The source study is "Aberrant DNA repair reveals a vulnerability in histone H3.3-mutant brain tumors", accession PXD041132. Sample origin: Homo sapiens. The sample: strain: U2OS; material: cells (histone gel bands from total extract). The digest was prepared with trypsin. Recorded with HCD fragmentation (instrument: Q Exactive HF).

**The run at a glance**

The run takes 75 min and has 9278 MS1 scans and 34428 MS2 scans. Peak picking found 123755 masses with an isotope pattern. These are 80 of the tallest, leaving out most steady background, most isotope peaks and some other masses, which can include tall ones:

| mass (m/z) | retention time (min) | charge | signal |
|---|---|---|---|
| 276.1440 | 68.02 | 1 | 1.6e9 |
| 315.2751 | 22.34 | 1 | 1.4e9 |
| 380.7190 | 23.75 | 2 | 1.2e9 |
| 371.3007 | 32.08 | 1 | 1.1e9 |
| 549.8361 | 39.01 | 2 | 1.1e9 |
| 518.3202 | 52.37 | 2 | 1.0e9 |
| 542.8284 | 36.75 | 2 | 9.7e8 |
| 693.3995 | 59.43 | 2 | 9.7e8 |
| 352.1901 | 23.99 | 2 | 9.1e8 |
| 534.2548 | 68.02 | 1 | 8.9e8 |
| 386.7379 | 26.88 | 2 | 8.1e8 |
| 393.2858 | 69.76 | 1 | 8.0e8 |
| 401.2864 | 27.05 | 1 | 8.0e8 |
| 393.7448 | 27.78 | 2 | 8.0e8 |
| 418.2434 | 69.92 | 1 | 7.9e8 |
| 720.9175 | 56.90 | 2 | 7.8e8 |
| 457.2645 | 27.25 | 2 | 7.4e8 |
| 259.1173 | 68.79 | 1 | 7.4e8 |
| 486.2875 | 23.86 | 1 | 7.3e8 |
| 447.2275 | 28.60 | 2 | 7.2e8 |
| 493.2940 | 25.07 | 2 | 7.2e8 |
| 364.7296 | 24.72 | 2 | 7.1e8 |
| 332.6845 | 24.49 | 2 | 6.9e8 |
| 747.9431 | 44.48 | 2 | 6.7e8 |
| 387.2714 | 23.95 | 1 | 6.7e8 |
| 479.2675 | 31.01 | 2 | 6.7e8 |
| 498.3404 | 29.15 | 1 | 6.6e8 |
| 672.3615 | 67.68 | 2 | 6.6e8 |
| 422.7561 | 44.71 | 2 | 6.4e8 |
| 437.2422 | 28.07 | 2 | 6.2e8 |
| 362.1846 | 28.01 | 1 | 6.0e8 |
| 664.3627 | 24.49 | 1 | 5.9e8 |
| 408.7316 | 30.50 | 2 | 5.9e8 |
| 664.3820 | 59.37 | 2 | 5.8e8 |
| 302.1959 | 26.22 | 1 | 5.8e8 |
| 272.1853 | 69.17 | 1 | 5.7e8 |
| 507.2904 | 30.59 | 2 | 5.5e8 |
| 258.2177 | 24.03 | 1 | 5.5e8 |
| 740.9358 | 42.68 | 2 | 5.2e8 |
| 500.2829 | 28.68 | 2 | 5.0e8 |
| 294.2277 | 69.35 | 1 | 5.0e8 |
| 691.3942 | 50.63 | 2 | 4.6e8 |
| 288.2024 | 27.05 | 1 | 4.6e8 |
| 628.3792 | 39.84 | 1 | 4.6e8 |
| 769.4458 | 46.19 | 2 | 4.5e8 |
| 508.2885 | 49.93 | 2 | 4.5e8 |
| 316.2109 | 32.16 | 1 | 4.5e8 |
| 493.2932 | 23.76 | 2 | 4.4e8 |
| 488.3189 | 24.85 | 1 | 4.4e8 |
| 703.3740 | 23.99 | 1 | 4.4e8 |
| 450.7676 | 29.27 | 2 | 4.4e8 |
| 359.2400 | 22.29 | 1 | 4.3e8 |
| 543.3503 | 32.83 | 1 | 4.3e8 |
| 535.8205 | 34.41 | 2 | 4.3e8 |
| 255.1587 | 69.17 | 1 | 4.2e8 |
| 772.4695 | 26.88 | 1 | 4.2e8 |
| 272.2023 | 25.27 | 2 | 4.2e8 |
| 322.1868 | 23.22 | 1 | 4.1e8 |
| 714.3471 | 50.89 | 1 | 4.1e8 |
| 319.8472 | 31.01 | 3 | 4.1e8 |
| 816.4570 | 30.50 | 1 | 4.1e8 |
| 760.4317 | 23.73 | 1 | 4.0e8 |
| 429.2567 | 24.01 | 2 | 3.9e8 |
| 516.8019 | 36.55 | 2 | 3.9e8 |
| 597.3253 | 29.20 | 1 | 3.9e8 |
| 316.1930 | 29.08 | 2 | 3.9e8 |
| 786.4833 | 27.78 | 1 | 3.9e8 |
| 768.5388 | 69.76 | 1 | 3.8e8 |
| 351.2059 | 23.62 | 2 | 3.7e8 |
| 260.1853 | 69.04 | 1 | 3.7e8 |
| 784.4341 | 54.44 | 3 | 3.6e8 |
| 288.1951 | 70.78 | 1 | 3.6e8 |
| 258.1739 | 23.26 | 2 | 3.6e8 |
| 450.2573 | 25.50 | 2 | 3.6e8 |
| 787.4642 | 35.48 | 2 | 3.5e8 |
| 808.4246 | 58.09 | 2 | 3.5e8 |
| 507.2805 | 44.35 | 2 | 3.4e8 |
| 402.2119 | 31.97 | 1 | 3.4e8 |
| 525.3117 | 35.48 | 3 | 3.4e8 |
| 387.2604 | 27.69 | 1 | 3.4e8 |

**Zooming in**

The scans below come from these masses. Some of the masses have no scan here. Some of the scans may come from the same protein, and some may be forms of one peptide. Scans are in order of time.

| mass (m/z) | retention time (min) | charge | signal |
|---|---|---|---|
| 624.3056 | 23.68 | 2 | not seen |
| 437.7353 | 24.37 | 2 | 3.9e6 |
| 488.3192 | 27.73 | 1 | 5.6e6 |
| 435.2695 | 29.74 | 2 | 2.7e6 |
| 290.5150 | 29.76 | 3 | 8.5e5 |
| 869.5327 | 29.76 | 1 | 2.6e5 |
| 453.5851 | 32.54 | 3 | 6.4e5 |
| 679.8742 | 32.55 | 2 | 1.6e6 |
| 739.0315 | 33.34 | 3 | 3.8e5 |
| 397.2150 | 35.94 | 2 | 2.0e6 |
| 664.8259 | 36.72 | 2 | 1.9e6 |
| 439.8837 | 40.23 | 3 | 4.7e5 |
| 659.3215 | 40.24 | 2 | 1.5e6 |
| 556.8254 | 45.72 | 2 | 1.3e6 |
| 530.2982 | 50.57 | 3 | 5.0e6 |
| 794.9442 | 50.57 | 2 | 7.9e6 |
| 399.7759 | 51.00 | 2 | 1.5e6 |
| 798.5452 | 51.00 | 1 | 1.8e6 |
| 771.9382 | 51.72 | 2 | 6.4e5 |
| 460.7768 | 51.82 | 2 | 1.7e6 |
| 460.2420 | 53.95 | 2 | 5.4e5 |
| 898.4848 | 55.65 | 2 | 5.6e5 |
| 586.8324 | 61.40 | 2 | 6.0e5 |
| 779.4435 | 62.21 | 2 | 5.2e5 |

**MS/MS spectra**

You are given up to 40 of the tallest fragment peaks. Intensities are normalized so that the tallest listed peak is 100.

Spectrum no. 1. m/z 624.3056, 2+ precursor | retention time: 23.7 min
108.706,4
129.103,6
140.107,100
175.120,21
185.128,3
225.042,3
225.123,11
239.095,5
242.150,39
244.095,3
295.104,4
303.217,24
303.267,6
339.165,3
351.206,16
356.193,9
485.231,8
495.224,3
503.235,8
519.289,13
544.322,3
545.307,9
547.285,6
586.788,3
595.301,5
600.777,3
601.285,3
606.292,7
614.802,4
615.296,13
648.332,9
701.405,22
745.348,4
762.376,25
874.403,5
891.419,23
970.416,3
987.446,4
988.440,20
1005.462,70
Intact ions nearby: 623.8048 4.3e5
Sequences that fit:
* GK(+56.03)NENESEKR selected as M+1, 90%
Protein: Eukaryotic translation initiation factor 1A, Y-chromosomal (EIF1AY, O14602) (or a close relative)
Annotated peaks:
108.706,4 <none>
129.103,6 <none>
140.107,100 <none>
175.120,21 <y1>
185.128,3 <none>
225.042,3 <none>
225.123,11 <b2-NH3>
239.095,5 <none>
242.150,39 <b2>
244.095,3 <NE internal>
295.104,4 <none>
303.217,24 <y2>
303.267,6 <none>
339.165,3 <b3-NH3>
351.206,16 <none>
356.193,9 <b3>
485.231,8 <b4>
495.224,3 <none>
503.235,8 <y8²⁺>
519.289,13 <y4>
544.322,3 <none>
545.307,9 <none>
547.285,6 <none>
586.788,3 <y9-NH3²⁺>
595.301,5 <y9²⁺>
600.777,3 <none>
601.285,3 <none>
606.292,7 <none>
614.802,4 <precursor-H2O²⁺>
615.296,13 <precursor-NH3²⁺>
648.332,9 <y5>
701.405,22 <none>
745.348,4 <y6-NH3>
762.376,25 <y6>
874.403,5 <none>
891.419,23 <y7>
970.416,3 <none>
987.446,4 <y8-H2O>
988.440,20 <y8-NH3>
1005.462,70 <y8>

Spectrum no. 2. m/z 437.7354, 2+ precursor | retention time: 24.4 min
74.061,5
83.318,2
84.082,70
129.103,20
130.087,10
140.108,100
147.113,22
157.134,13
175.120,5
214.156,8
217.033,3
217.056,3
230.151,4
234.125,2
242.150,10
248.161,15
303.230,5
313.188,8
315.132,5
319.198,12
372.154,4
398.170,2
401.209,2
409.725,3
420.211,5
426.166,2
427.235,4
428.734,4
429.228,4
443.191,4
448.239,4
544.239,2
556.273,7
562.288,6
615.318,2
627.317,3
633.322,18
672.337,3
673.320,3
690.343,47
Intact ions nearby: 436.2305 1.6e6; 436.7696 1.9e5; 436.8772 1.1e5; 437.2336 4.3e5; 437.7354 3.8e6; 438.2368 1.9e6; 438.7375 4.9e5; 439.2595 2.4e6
Sequences that fit:
* (+56.03)-KGANEATK, 65%
* K(+56.03)GANEATK, 25%
Protein: NHP2-like protein 1 (SNU13, P55769)
Annotated peaks, taking the likeliest candidate:
74.061,5 <immonium T>
83.318,2 <none>
84.082,70 <immonium K-NH3>
129.103,20 <y1-H2O>
130.087,10 <y1-NH3>
140.108,100 <none>
147.113,22 <y1>
157.134,13 <a1>
175.120,5 <none>
214.156,8 <a2>
217.033,3 <none>
217.056,3 <none>
230.151,4 <y2-H2O>
234.125,2 <none>
242.150,10 <b2>
248.161,15 <y2>
303.230,5 <none>
313.188,8 <b3>
315.132,5 <ANE internal>
319.198,12 <y3>
372.154,4 <GANE internal>
398.170,2 <none>
401.209,2 <none>
409.725,3 <none>
420.211,5 <none>
426.166,2 <none>
427.235,4 <b4>
428.734,4 <precursor-H2O²⁺>
429.228,4 <none>
443.191,4 <none>
448.239,4 <y4>
544.239,2 <none>
556.273,7 <b5>
562.288,6 <y5>
615.318,2 <none>
627.317,3 <b6>
633.322,18 <y6>
672.337,3 <y7-H2O>
673.320,3 <y7-NH3>
690.343,47 <y7>

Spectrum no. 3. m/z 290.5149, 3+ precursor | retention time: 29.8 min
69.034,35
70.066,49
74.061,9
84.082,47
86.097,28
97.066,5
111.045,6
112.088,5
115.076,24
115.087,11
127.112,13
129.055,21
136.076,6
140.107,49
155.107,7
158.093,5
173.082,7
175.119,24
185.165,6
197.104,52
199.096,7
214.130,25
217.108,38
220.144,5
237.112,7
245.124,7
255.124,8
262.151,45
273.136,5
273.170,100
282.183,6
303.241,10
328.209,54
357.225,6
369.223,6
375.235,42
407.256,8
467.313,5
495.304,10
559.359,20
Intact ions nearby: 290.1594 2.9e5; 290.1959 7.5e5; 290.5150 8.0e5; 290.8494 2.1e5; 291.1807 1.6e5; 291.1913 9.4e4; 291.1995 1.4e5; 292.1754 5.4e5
Sequences that fit:
* GRPK(+56.03)LSR, 90%
Protein: Bifunctional arginine demethylase and lysyl-hydroxylase JMJD6 (JMJD6, Q6NYC1)
Annotated peaks:
69.034,35 <none>
70.066,49 <immonium P>
74.061,9 <none>
84.082,47 <none>
86.097,28 <immonium L/I>
97.066,5 <none>
111.045,6 <none>
112.088,5 <immonium R-NH3>
115.076,24 <none>
115.087,11 <none>
127.112,13 <none>
129.055,21 <none>
136.076,6 <none>
140.107,49 <none>
155.107,7 <none>
158.093,5 <y1-NH3>
173.082,7 <none>
175.119,24 <y1>
185.165,6 <none>
197.104,52 <b2-NH3>
199.096,7 <none>
214.130,25 <b2>
217.108,38 <none>
220.144,5 <none>
237.112,7 <none>
245.124,7 <y2-NH3>
255.124,8 <none>
262.151,45 <y2>
273.136,5 <none>
273.170,100 <none>
282.183,6 <none>
303.241,10 <none>
328.209,54 <none>
357.225,6 <y3-H2O>
369.223,6 <none>
375.235,42 <y3>
407.256,8 <none>
467.313,5 <a4>
495.304,10 <b4>
559.359,20 <y4>

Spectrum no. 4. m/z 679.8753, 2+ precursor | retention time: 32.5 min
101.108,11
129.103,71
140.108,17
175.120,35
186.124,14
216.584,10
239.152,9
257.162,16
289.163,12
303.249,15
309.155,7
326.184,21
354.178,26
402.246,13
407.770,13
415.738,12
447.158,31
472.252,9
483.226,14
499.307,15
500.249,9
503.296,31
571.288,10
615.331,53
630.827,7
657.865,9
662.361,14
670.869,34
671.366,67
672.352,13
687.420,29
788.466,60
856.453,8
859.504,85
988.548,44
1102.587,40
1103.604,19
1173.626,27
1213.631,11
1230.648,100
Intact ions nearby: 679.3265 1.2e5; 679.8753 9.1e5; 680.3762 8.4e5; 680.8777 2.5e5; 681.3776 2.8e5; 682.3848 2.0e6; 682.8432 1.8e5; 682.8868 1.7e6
Sequences that fit:
* KGANEATK(+56.03)TLNR, 90%
Protein: NHP2-like protein 1 (SNU13, P55769)
Annotated peaks:
101.108,11 <a1>
129.103,71 <none>
140.108,17 <none>
175.120,35 <y1>
186.124,14 <b2>
216.584,10 <none>
239.152,9 <b3-H2O>
257.162,16 <b3>
289.163,12 <y2>
303.249,15 <none>
309.155,7 <none>
326.184,21 <none>
354.178,26 <b4-NH3>
402.246,13 <y3>
407.770,13 <none>
415.738,12 <none>
447.158,31 <none>
472.252,9 <a5>
483.226,14 <b5-NH3>
499.307,15 <none>
500.249,9 <b5>
503.296,31 <y4>
571.288,10 <b6>
615.331,53 <none>
630.827,7 <none>
657.865,9 <none>
662.361,14 <none>
670.869,34 <precursor-H2O²⁺>
671.366,67 <precursor-NH3²⁺>
672.352,13 <none>
687.420,29 <y5>
788.466,60 <y6>
856.453,8 <b8>
859.504,85 <y7>
988.548,44 <y8>
1102.587,40 <y9>
1103.604,19 <none>
1173.626,27 <y10>
1213.631,11 <y11-NH3>
1230.648,100 <y11>

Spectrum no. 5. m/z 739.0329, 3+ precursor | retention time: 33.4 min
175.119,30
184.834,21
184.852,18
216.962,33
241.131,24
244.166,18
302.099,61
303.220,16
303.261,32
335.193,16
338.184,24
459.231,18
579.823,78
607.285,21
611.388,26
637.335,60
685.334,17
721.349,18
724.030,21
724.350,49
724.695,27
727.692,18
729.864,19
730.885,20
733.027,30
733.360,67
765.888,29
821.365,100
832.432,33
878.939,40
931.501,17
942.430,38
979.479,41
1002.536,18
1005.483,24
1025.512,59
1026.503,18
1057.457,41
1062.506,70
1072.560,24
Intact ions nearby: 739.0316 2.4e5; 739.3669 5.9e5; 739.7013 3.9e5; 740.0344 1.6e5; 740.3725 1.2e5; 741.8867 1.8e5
Sequences that fit:
* TRSNPEGAEDRAVGAQASVGSR, 90%
Protein: BRISC and BRCA1-A complex member 1 (BABAM1, Q9NWV8)
Annotated peaks:
175.119,30 <y1>
184.834,21 <none>
184.852,18 <none>
216.962,33 <none>
241.131,24 <b2-NH3>
244.166,18 <none>
302.099,61 <none>
303.220,16 <none>
303.261,32 <none>
335.193,16 <none>
338.184,24 <none>
459.231,18 <b4>
579.823,78 <y12²⁺>
607.285,21 <b11²⁺>
611.388,26 <none>
637.335,60 <y13²⁺>
685.334,17 <b6>
721.349,18 <none>
724.030,21 <none>
724.350,49 <b7-H2O>
724.695,27 <none>
727.692,18 <none>
729.864,19 <none>
730.885,20 <none>
733.027,30 <precursor-H2O³⁺>
733.360,67 <precursor-NH3³⁺>
765.888,29 <y16²⁺>
821.365,100 <none>
832.432,33 <y9>
878.939,40 <y18²⁺>
931.501,17 <y10>
942.430,38 <b9>
979.479,41 <y20²⁺>
1002.536,18 <y11>
1005.483,24 <none>
1025.512,59 <none>
1026.503,18 <none>
1057.457,41 <b10>
1062.506,70 <none>
1072.560,24 <none>

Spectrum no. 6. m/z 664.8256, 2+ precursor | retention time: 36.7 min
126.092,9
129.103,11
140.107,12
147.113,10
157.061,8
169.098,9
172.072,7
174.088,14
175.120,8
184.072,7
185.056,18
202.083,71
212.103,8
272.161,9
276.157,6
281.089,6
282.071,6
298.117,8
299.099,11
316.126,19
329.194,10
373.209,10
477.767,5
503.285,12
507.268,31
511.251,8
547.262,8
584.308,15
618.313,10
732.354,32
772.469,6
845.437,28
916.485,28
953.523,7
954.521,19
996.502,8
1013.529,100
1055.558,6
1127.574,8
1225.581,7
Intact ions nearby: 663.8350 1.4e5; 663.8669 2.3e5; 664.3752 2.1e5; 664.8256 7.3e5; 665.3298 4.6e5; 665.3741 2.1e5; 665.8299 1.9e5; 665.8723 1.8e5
Sequences that fit:
* NSNPALNDNLEK, 99%
Protein: Chloride intracellular channel protein 1 (CLIC1, O00299)
Annotated peaks:
126.092,9 <none>
129.103,11 <y1-H2O>
140.107,12 <none>
147.113,10 <y1>
157.061,8 <none>
169.098,9 <PA internal>
172.072,7 <none>
174.088,14 <a2>
175.120,8 <none>
184.072,7 <b2-H2O>
185.056,18 <b2-NH3>
202.083,71 <b2>
212.103,8 <NP internal>
272.161,9 <none>
276.157,6 <y2>
281.089,6 <none>
282.071,6 <none>
298.117,8 <b3-H2O>
299.099,11 <b3-NH3>
316.126,19 <b3>
329.194,10 <none>
373.209,10 <none>
477.767,5 <none>
503.285,12 <y4>
507.268,31 <y9²⁺>
511.251,8 <PALND internal>
547.262,8 <none>
584.308,15 <none>
618.313,10 <y5>
732.354,32 <y6>
772.469,6 <none>
845.437,28 <y7>
916.485,28 <y8>
953.523,7 <none>
954.521,19 <none>
996.502,8 <y9-NH3>
1013.529,100 <y9>
1055.558,6 <none>
1127.574,8 <y10>
1225.581,7 <none>

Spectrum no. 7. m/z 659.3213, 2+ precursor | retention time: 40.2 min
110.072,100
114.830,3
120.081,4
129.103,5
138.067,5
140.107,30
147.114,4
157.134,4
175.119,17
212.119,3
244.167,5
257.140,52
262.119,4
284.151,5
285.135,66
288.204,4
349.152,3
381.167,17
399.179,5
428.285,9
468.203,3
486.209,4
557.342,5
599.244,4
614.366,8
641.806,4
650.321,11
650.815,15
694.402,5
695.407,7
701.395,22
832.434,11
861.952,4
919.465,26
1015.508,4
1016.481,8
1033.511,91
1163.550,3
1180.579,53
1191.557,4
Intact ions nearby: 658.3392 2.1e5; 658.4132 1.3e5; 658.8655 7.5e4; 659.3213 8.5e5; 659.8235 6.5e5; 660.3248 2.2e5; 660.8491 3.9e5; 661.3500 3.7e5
Sequences that fit:
* HFNSMSGPATLR, 99%
Protein: Acyl-coenzyme A thioesterase 9, mitochondrial (ACOT9, Q9Y305)
Annotated peaks:
110.072,100 <immonium H>
114.830,3 <none>
120.081,4 <immonium F>
129.103,5 <none>
138.067,5 <none>
140.107,30 <none>
147.114,4 <none>
157.134,4 <none>
175.119,17 <y1>
212.119,3 <none>
244.167,5 <none>
257.140,52 <a2>
262.119,4 <FN internal>
284.151,5 <none>
285.135,66 <b2>
288.204,4 <y2>
349.152,3 <FNS internal>
381.167,17 <b3-H2O>
399.179,5 <b3>
428.285,9 <none>
468.203,3 <b4-H2O>
486.209,4 <b4>
557.342,5 <y5>
599.244,4 <b5-H2O>
614.366,8 <y6>
641.806,4 <none>
650.321,11 <precursor-H2O²⁺>
650.815,15 <precursor-NH3²⁺>
694.402,5 <none>
695.407,7 <none>
701.395,22 <y7>
832.434,11 <y8>
861.952,4 <none>
919.465,26 <y9>
1015.508,4 <y10-H2O>
1016.481,8 <y10-NH3>
1033.511,91 <y10>
1163.550,3 <y11-NH3>
1180.579,53 <y11>
1191.557,4 <none>

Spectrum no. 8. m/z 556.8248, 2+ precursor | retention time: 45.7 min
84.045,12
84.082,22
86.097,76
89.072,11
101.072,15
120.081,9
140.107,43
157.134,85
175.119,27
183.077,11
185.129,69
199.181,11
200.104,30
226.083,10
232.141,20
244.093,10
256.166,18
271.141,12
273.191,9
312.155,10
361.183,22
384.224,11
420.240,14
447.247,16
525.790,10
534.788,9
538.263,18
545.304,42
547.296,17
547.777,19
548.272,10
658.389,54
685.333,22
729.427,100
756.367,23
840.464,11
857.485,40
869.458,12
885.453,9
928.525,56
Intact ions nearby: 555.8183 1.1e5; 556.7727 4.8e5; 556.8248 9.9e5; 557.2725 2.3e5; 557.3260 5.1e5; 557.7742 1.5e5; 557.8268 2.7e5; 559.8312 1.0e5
Sequences that fit:
* ALAQALK(+56.03)EGR, 90%
Protein: C-terminal-binding protein 2 (CTBP2, P56545) (or a close relative)
Annotated peaks:
84.045,12 <immonium E-H2O>
84.082,22 <none>
86.097,76 <immonium L/I>
89.072,11 <none>
101.072,15 <immonium Q>
120.081,9 <none>
140.107,43 <none>
157.134,85 <a2>
175.119,27 <y1>
183.077,11 <none>
185.129,69 <b2>
199.181,11 <none>
200.104,30 <AQ internal>
226.083,10 <none>
232.141,20 <y2>
244.093,10 <none>
256.166,18 <b3>
271.141,12 <AQA internal>
273.191,9 <none>
312.155,10 <none>
361.183,22 <y3>
384.224,11 <b4>
420.240,14 <y7-H2O²⁺>
447.247,16 <none>
525.790,10 <none>
534.788,9 <none>
538.263,18 <none>
545.304,42 <y4>
547.296,17 <none>
547.777,19 <none>
548.272,10 <none>
658.389,54 <y5>
685.333,22 <none>
729.427,100 <y6>
756.367,23 <none>
840.464,11 <y7-NH3>
857.485,40 <y7>
869.458,12 <none>
885.453,9 <none>
928.525,56 <y8>

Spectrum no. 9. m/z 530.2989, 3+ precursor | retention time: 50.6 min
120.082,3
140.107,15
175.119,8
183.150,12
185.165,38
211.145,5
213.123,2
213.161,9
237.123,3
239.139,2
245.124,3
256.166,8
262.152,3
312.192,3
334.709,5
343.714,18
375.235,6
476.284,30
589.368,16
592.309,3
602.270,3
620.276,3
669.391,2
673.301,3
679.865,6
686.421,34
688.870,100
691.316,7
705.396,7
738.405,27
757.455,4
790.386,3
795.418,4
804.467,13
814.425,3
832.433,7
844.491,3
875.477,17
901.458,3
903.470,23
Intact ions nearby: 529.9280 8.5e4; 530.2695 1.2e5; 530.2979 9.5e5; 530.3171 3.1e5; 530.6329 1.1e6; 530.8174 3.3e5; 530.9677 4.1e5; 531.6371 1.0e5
Sequences that fit:
* LVGGRDFSAPLTISR, 99%
Protein: PDZ and LIM domain protein 4 (PDLIM4, P50479)
Annotated peaks:
120.082,3 <immonium F>
140.107,15 <none>
175.119,8 <y1>
183.150,12 <PL-CO internal>
185.165,38 <a2>
211.145,5 <PL internal>
213.123,2 <none>
213.161,9 <b2>
237.123,3 <none>
239.139,2 <none>
245.124,3 <y2-NH3>
256.166,8 <none>
262.152,3 <y2>
312.192,3 <PLT internal>
334.709,5 <y6-H2O²⁺>
343.714,18 <y6²⁺>
375.235,6 <y3>
476.284,30 <y4>
589.368,16 <y5>
592.309,3 <none>
602.270,3 <none>
620.276,3 <none>
669.391,2 <y6-NH3>
673.301,3 <none>
679.865,6 <y13-H2O²⁺>
686.421,34 <y6>
688.870,100 <y13²⁺>
691.316,7 <none>
705.396,7 <none>
738.405,27 <y14²⁺>
757.455,4 <y7>
790.386,3 <none>
795.418,4 <none>
804.467,13 <none>
814.425,3 <b8-H2O>
832.433,7 <b8>
844.491,3 <y8>
875.477,17 <a9>
901.458,3 <none>
903.470,23 <b9>

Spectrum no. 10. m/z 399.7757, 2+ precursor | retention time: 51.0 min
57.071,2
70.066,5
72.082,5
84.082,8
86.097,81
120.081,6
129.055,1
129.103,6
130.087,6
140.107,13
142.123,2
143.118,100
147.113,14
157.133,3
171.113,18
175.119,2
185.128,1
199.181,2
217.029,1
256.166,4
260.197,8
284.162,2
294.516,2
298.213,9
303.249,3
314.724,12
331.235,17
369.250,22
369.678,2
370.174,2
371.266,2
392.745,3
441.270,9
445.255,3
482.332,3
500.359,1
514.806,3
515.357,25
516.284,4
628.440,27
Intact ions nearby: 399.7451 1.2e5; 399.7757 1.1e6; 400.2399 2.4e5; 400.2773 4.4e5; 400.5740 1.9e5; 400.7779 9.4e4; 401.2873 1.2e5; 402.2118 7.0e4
Sequences that fit:
* GLLK(+56.03)ALK, 85%
Protein: Chloride intracellular channel protein 1 (CLIC1, O00299) (or a close relative)
Annotated peaks:
57.071,2 <none>
70.066,5 <none>
72.082,5 <none>
84.082,8 <immonium K-NH3>
86.097,81 <immonium L/I>
120.081,6 <none>
129.055,1 <none>
129.103,6 <y1-H2O>
130.087,6 <y1-NH3>
140.107,13 <none>
142.123,2 <none>
143.118,100 <a2>
147.113,14 <y1>
157.133,3 <AL-CO internal>
171.113,18 <b2>
175.119,2 <none>
185.128,1 <AL internal>
199.181,2 <none>
217.029,1 <none>
256.166,4 <K(+56.03)A internal>
260.197,8 <y2>
284.162,2 <none>
294.516,2 <none>
298.213,9 <LK(+56.03) internal>
303.249,3 <none>
314.724,12 <y5²⁺>
331.235,17 <y3>
369.250,22 <LK(+56.03)A internal>
369.678,2 <none>
370.174,2 <none>
371.266,2 <y6²⁺>
392.745,3 <none>
441.270,9 <none>
445.255,3 <none>
482.332,3 <LLK(+56.03)A internal>
500.359,1 <none>
514.806,3 <none>
515.357,25 <y4>
516.284,4 <none>
628.440,27 <y5>

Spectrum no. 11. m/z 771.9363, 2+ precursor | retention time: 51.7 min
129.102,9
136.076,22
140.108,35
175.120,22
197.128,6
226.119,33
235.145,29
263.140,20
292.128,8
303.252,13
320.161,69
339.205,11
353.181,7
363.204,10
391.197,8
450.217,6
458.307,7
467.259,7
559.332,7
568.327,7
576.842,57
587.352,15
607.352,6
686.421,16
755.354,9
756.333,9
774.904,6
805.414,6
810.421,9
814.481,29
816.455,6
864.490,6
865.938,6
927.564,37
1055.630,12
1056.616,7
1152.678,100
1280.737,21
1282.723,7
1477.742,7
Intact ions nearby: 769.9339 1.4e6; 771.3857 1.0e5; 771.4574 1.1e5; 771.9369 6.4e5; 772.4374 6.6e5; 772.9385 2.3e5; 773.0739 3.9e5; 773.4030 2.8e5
Sequences that fit:
* VYGAPQLQVEK(+56.03)VR, 90%
Protein: Alpha-1,3-mannosyl-glycoprotein 2-beta-N-acetylglucosaminyltransferase (MGAT1, P26572)
Annotated peaks:
129.102,9 <none>
136.076,22 <immonium Y>
140.108,35 <none>
175.120,22 <y1>
197.128,6 <none>
226.119,33 <PQ internal>
235.145,29 <a2>
263.140,20 <b2>
292.128,8 <YGA internal>
303.252,13 <none>
320.161,69 <b3>
339.205,11 <PQL internal>
353.181,7 <none>
363.204,10 <a4>
391.197,8 <b4>
450.217,6 <none>
458.307,7 <y3>
467.259,7 <PQLQ internal>
559.332,7 <none>
568.327,7 <y9-NH3²⁺>
576.842,57 <y9²⁺>
587.352,15 <y4>
607.352,6 <none>
686.421,16 <y5>
755.354,9 <none>
756.333,9 <none>
774.904,6 <none>
805.414,6 <none>
810.421,9 <none>
814.481,29 <y6>
816.455,6 <none>
864.490,6 <none>
865.938,6 <none>
927.564,37 <y7>
1055.630,12 <y8>
1056.616,7 <none>
1152.678,100 <y9>
1280.737,21 <y11>
1282.723,7 <none>
1477.742,7 <none>

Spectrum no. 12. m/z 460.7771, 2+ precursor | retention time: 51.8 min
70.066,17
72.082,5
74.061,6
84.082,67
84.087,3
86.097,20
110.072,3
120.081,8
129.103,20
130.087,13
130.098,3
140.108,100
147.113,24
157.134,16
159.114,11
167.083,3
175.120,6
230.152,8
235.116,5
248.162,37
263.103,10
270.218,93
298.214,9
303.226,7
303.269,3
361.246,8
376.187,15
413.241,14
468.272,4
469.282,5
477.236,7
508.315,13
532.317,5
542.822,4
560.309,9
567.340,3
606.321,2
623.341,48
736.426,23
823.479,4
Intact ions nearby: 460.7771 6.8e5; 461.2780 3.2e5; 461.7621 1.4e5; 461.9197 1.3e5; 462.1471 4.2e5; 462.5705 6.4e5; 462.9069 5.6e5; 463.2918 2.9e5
Sequences that fit:
* K(+56.03)IDFLTK, 85%
Protein: Prefoldin subunit 5 (PFDN5, Q99471)
Annotated peaks:
70.066,17 <none>
72.082,5 <none>
74.061,6 <immonium T>
84.082,67 <immonium K-NH3>
84.087,3 <none>
86.097,20 <immonium L/I>
110.072,3 <none>
120.081,8 <immonium F>
129.103,20 <y1-H2O>
130.087,13 <y1-NH3>
130.098,3 <none>
140.108,100 <none>
147.113,24 <y1>
157.134,16 <a1>
159.114,11 <none>
167.083,3 <none>
175.120,6 <none>
230.152,8 <y2-H2O>
235.116,5 <none>
248.162,37 <y2>
263.103,10 <DF internal>
270.218,93 <a2>
298.214,9 <b2>
303.226,7 <none>
303.269,3 <none>
361.246,8 <y3>
376.187,15 <IDF internal>
413.241,14 <b3>
468.272,4 <none>
469.282,5 <none>
477.236,7 <DFLT internal>
508.315,13 <y4>
532.317,5 <a4>
542.822,4 <none>
560.309,9 <b4>
567.340,3 <none>
606.321,2 <y5-NH3>
623.341,48 <y5>
736.426,23 <y6>
823.479,4 <none>

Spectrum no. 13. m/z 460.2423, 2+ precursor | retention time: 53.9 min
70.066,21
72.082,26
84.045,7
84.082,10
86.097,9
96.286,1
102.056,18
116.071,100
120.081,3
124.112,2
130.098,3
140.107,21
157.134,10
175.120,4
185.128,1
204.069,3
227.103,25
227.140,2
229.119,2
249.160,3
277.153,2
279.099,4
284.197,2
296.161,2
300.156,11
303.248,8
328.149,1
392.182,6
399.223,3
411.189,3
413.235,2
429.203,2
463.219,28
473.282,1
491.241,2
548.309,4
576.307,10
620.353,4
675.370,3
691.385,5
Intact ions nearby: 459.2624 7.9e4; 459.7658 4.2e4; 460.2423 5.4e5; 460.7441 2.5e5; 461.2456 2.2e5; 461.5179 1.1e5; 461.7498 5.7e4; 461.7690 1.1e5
Sequences that fit:
* K(+56.03)DYLVEP, 65%
* (+56.03)-KDYLVEP, 20%
Protein: Acyl-coenzyme A thioesterase 9, mitochondrial (ACOT9, Q9Y305)
Annotated peaks, taking the likeliest candidate:
70.066,21 <immonium P>
72.082,26 <immonium V>
84.045,7 <immonium E-H2O>
84.082,10 <none>
86.097,9 <immonium L/I>
96.286,1 <none>
102.056,18 <immonium E>
116.071,100 <y1>
120.081,3 <none>
124.112,2 <none>
130.098,3 <none>
140.107,21 <none>
157.134,10 <a1>
175.120,4 <none>
185.128,1 <none>
204.069,3 <none>
227.103,25 <y2-H2O>
227.140,2 <none>
229.119,2 <VE internal>
249.160,3 <YL-CO internal>
277.153,2 <YL internal>
279.099,4 <DY internal>
284.197,2 <none>
296.161,2 <none>
300.156,11 <b2>
303.248,8 <none>
328.149,1 <none>
392.182,6 <DYL internal>
399.223,3 <none>
411.189,3 <none>
413.235,2 <none>
429.203,2 <none>
463.219,28 <b3>
473.282,1 <none>
491.241,2 <none>
548.309,4 <a4>
576.307,10 <b4>
620.353,4 <none>
675.370,3 <b5>
691.385,5 <none>

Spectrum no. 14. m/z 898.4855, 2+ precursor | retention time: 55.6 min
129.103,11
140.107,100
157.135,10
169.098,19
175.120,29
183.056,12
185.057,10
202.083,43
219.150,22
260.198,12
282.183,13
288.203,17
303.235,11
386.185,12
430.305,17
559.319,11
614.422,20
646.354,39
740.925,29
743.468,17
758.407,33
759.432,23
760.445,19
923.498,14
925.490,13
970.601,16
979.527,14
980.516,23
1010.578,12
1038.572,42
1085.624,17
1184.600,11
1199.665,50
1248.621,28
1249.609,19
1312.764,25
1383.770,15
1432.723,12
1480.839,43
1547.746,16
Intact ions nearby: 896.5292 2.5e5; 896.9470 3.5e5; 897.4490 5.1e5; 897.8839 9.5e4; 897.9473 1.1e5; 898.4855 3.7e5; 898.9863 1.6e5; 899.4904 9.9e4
Compared with scan 6, this peptide measures about 467.32 Da heavier. Shared peaks include that scan's b2. Moved by the same mass: that scan's y1 to 614.422 (y5 here), y2 to 743.468 (y6 here), y4 to 970.601 (y8 here), y5 to 1085.624 (y9 here), y6 to 1199.665 (y10 here).
Sequences that fit:
* NSNPALNDNLEK(+56.03)GLLK, 90%
Protein: Chloride intracellular channel protein 1 (CLIC1, O00299)
Annotated peaks:
129.103,11 <y1-H2O>
140.107,100 <none>
157.135,10 <none>
169.098,19 <none>
175.120,29 <none>
183.056,12 <none>
185.057,10 <b2-NH3>
202.083,43 <b2>
219.150,22 <none>
260.198,12 <y2>
282.183,13 <PAL internal>
288.203,17 <none>
303.235,11 <none>
386.185,12 <none>
430.305,17 <y4>
559.319,11 <none>
614.422,20 <y5>
646.354,39 <none>
740.925,29 <y13²⁺>
743.468,17 <y6>
758.407,33 <none>
759.432,23 <none>
760.445,19 <none>
923.498,14 <none>
925.490,13 <none>
970.601,16 <y8>
979.527,14 <none>
980.516,23 <none>
1010.578,12 <none>
1038.572,42 <none>
1085.624,17 <y9>
1184.600,11 <none>
1199.665,50 <y10>
1248.621,28 <none>
1249.609,19 <none>
1312.764,25 <y11>
1383.770,15 <none>
1432.723,12 <none>
1480.839,43 <y13>
1547.746,16 <none>

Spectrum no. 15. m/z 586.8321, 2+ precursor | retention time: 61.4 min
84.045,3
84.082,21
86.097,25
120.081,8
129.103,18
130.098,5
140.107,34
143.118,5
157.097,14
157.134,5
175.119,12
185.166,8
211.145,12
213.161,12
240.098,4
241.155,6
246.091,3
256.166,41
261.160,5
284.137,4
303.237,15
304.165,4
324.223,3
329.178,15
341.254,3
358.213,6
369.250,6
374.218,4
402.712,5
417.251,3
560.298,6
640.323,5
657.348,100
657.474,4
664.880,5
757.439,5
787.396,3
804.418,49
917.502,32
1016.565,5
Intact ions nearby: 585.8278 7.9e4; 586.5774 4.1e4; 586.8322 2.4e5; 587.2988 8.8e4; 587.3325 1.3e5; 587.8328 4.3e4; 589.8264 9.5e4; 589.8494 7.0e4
Sequences that fit:
* GVVLFPWQAR, 99%
Protein: Polymerase delta-interacting protein 2 (POLDIP2, Q9Y2S7)
Annotated peaks:
84.045,3 <immonium Q-NH3>
84.082,21 <none>
86.097,25 <immonium L/I>
120.081,8 <immonium F>
129.103,18 <a2>
130.098,5 <none>
140.107,34 <none>
143.118,5 <none>
157.097,14 <b2>
157.134,5 <none>
175.119,12 <y1>
185.166,8 <VL-CO internal>
211.145,12 <none>
213.161,12 <VL internal>
240.098,4 <none>
241.155,6 <none>
246.091,3 <none>
256.166,41 <b3>
261.160,5 <LF internal>
284.137,4 <none>
303.237,15 <none>
304.165,4 <none>
324.223,3 <none>
329.178,15 <y5²⁺>
341.254,3 <a4>
358.213,6 <LFP internal>
369.250,6 <b4>
374.218,4 <y3>
402.712,5 <y6²⁺>
417.251,3 <none>
560.298,6 <y4>
640.323,5 <y5-NH3>
657.348,100 <y5>
657.474,4 <none>
664.880,5 <none>
757.439,5 <none>
787.396,3 <y6-NH3>
804.418,49 <y6>
917.502,32 <y7>
1016.565,5 <y8>

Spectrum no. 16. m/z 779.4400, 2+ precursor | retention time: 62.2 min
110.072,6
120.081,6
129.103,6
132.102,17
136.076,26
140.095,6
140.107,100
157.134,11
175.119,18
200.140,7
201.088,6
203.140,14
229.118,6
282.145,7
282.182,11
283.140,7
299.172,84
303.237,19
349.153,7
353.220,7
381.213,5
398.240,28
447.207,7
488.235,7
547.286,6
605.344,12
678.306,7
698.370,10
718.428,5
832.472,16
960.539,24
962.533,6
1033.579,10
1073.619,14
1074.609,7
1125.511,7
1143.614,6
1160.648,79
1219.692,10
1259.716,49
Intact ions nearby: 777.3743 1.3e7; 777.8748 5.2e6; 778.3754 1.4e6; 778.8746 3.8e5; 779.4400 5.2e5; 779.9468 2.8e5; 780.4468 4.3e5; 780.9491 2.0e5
Sequences that fit:
* NK(+56.03)VSLQNLSMVLR, 90%
Protein: Tetratricopeptide repeat protein 5 (TTC5, Q8N0Z6)
Annotated peaks:
110.072,6 <none>
120.081,6 <none>
129.103,6 <none>
132.102,17 <none>
136.076,26 <none>
140.095,6 <none>
140.107,100 <none>
157.134,11 <none>
175.119,18 <y1>
200.140,7 <none>
201.088,6 <none>
203.140,14 <none>
229.118,6 <none>
282.145,7 <b2-NH3>
282.182,11 <none>
283.140,7 <none>
299.172,84 <b2>
303.237,19 <none>
349.153,7 <none>
353.220,7 <none>
381.213,5 <b3-NH3>
398.240,28 <b3>
447.207,7 <none>
488.235,7 <none>
547.286,6 <none>
605.344,12 <y5>
678.306,7 <none>
698.370,10 <none>
718.428,5 <y6>
832.472,16 <y7>
960.539,24 <y8>
962.533,6 <none>
1033.579,10 <none>
1073.619,14 <y9>
1074.609,7 <none>
1125.511,7 <none>
1143.614,6 <y10-NH3>
1160.648,79 <y10>
1219.692,10 <none>
1259.716,49 <y11>

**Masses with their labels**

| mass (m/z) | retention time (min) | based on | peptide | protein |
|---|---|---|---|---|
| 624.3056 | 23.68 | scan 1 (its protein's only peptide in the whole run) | GK(+56.03)NENESEKR selected as M+1 | EIF1AY (or a close relative) (rests on one peptide) |
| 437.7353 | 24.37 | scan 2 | (+56.03)-KGANEATK (site uncertain) | SNU13 |
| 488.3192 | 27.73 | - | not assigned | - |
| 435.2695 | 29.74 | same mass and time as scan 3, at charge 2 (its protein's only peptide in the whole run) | GRPK(+56.03)LSR | JMJD6 (rests on one peptide) |
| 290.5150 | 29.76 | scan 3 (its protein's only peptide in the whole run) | GRPK(+56.03)LSR | JMJD6 (rests on one peptide) |
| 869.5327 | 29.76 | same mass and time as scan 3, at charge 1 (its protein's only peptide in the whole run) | GRPK(+56.03)LSR | JMJD6 (rests on one peptide) |
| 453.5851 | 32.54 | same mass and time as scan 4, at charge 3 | KGANEATK(+56.03)TLNR | SNU13 |
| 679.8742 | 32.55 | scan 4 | KGANEATK(+56.03)TLNR | SNU13 |
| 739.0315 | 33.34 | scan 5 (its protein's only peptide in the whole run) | TRSNPEGAEDRAVGAQASVGSR | BABAM1 (rests on one peptide) |
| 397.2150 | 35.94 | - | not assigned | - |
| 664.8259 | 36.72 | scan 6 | NSNPALNDNLEK | CLIC1 |
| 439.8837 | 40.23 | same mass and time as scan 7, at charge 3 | HFNSMSGPATLR | ACOT9 |
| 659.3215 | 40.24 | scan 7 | HFNSMSGPATLR | ACOT9 |
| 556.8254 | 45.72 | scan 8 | ALAQALK(+56.03)EGR | CTBP2 (or a close relative) |
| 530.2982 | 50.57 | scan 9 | LVGGRDFSAPLTISR | PDLIM4 |
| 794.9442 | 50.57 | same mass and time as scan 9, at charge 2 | LVGGRDFSAPLTISR | PDLIM4 |
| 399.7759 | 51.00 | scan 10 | GLLK(+56.03)ALK | CLIC1 (or a close relative) |
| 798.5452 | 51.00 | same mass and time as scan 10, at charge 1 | GLLK(+56.03)ALK | CLIC1 (or a close relative) |
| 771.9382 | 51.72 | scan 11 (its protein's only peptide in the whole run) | VYGAPQLQVEK(+56.03)VR | MGAT1 (rests on one peptide) |
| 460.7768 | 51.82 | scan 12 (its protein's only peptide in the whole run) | K(+56.03)IDFLTK | PFDN5 (rests on one peptide) |
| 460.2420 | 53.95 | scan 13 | K(+56.03)DYLVEP (site uncertain) | ACOT9 |
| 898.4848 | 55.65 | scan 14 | NSNPALNDNLEK(+56.03)GLLK | CLIC1 |
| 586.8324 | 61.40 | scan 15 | GVVLFPWQAR | POLDIP2 |
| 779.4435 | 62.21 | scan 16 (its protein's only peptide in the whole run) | NK(+56.03)VSLQNLSMVLR | TTC5 (rests on one peptide) |

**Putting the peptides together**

- Scans 2 and 4: 2 peptides of NHP2-like protein 1 (SNU13, P55769). These scans cover residues 37-48 of its 128 residues.
- Scans 6, 10 and 14: 3 peptides of Chloride intracellular channel protein 1 (CLIC1, O00299). These scans cover residues 120-138 of its 241 residues. 1 of the peptides could also come from a close relative.
- Scans 7 and 13: 2 peptides of Acyl-coenzyme A thioesterase 9, mitochondrial (ACOT9, Q9Y305). These scans cover residues 421-439 of its 439 residues.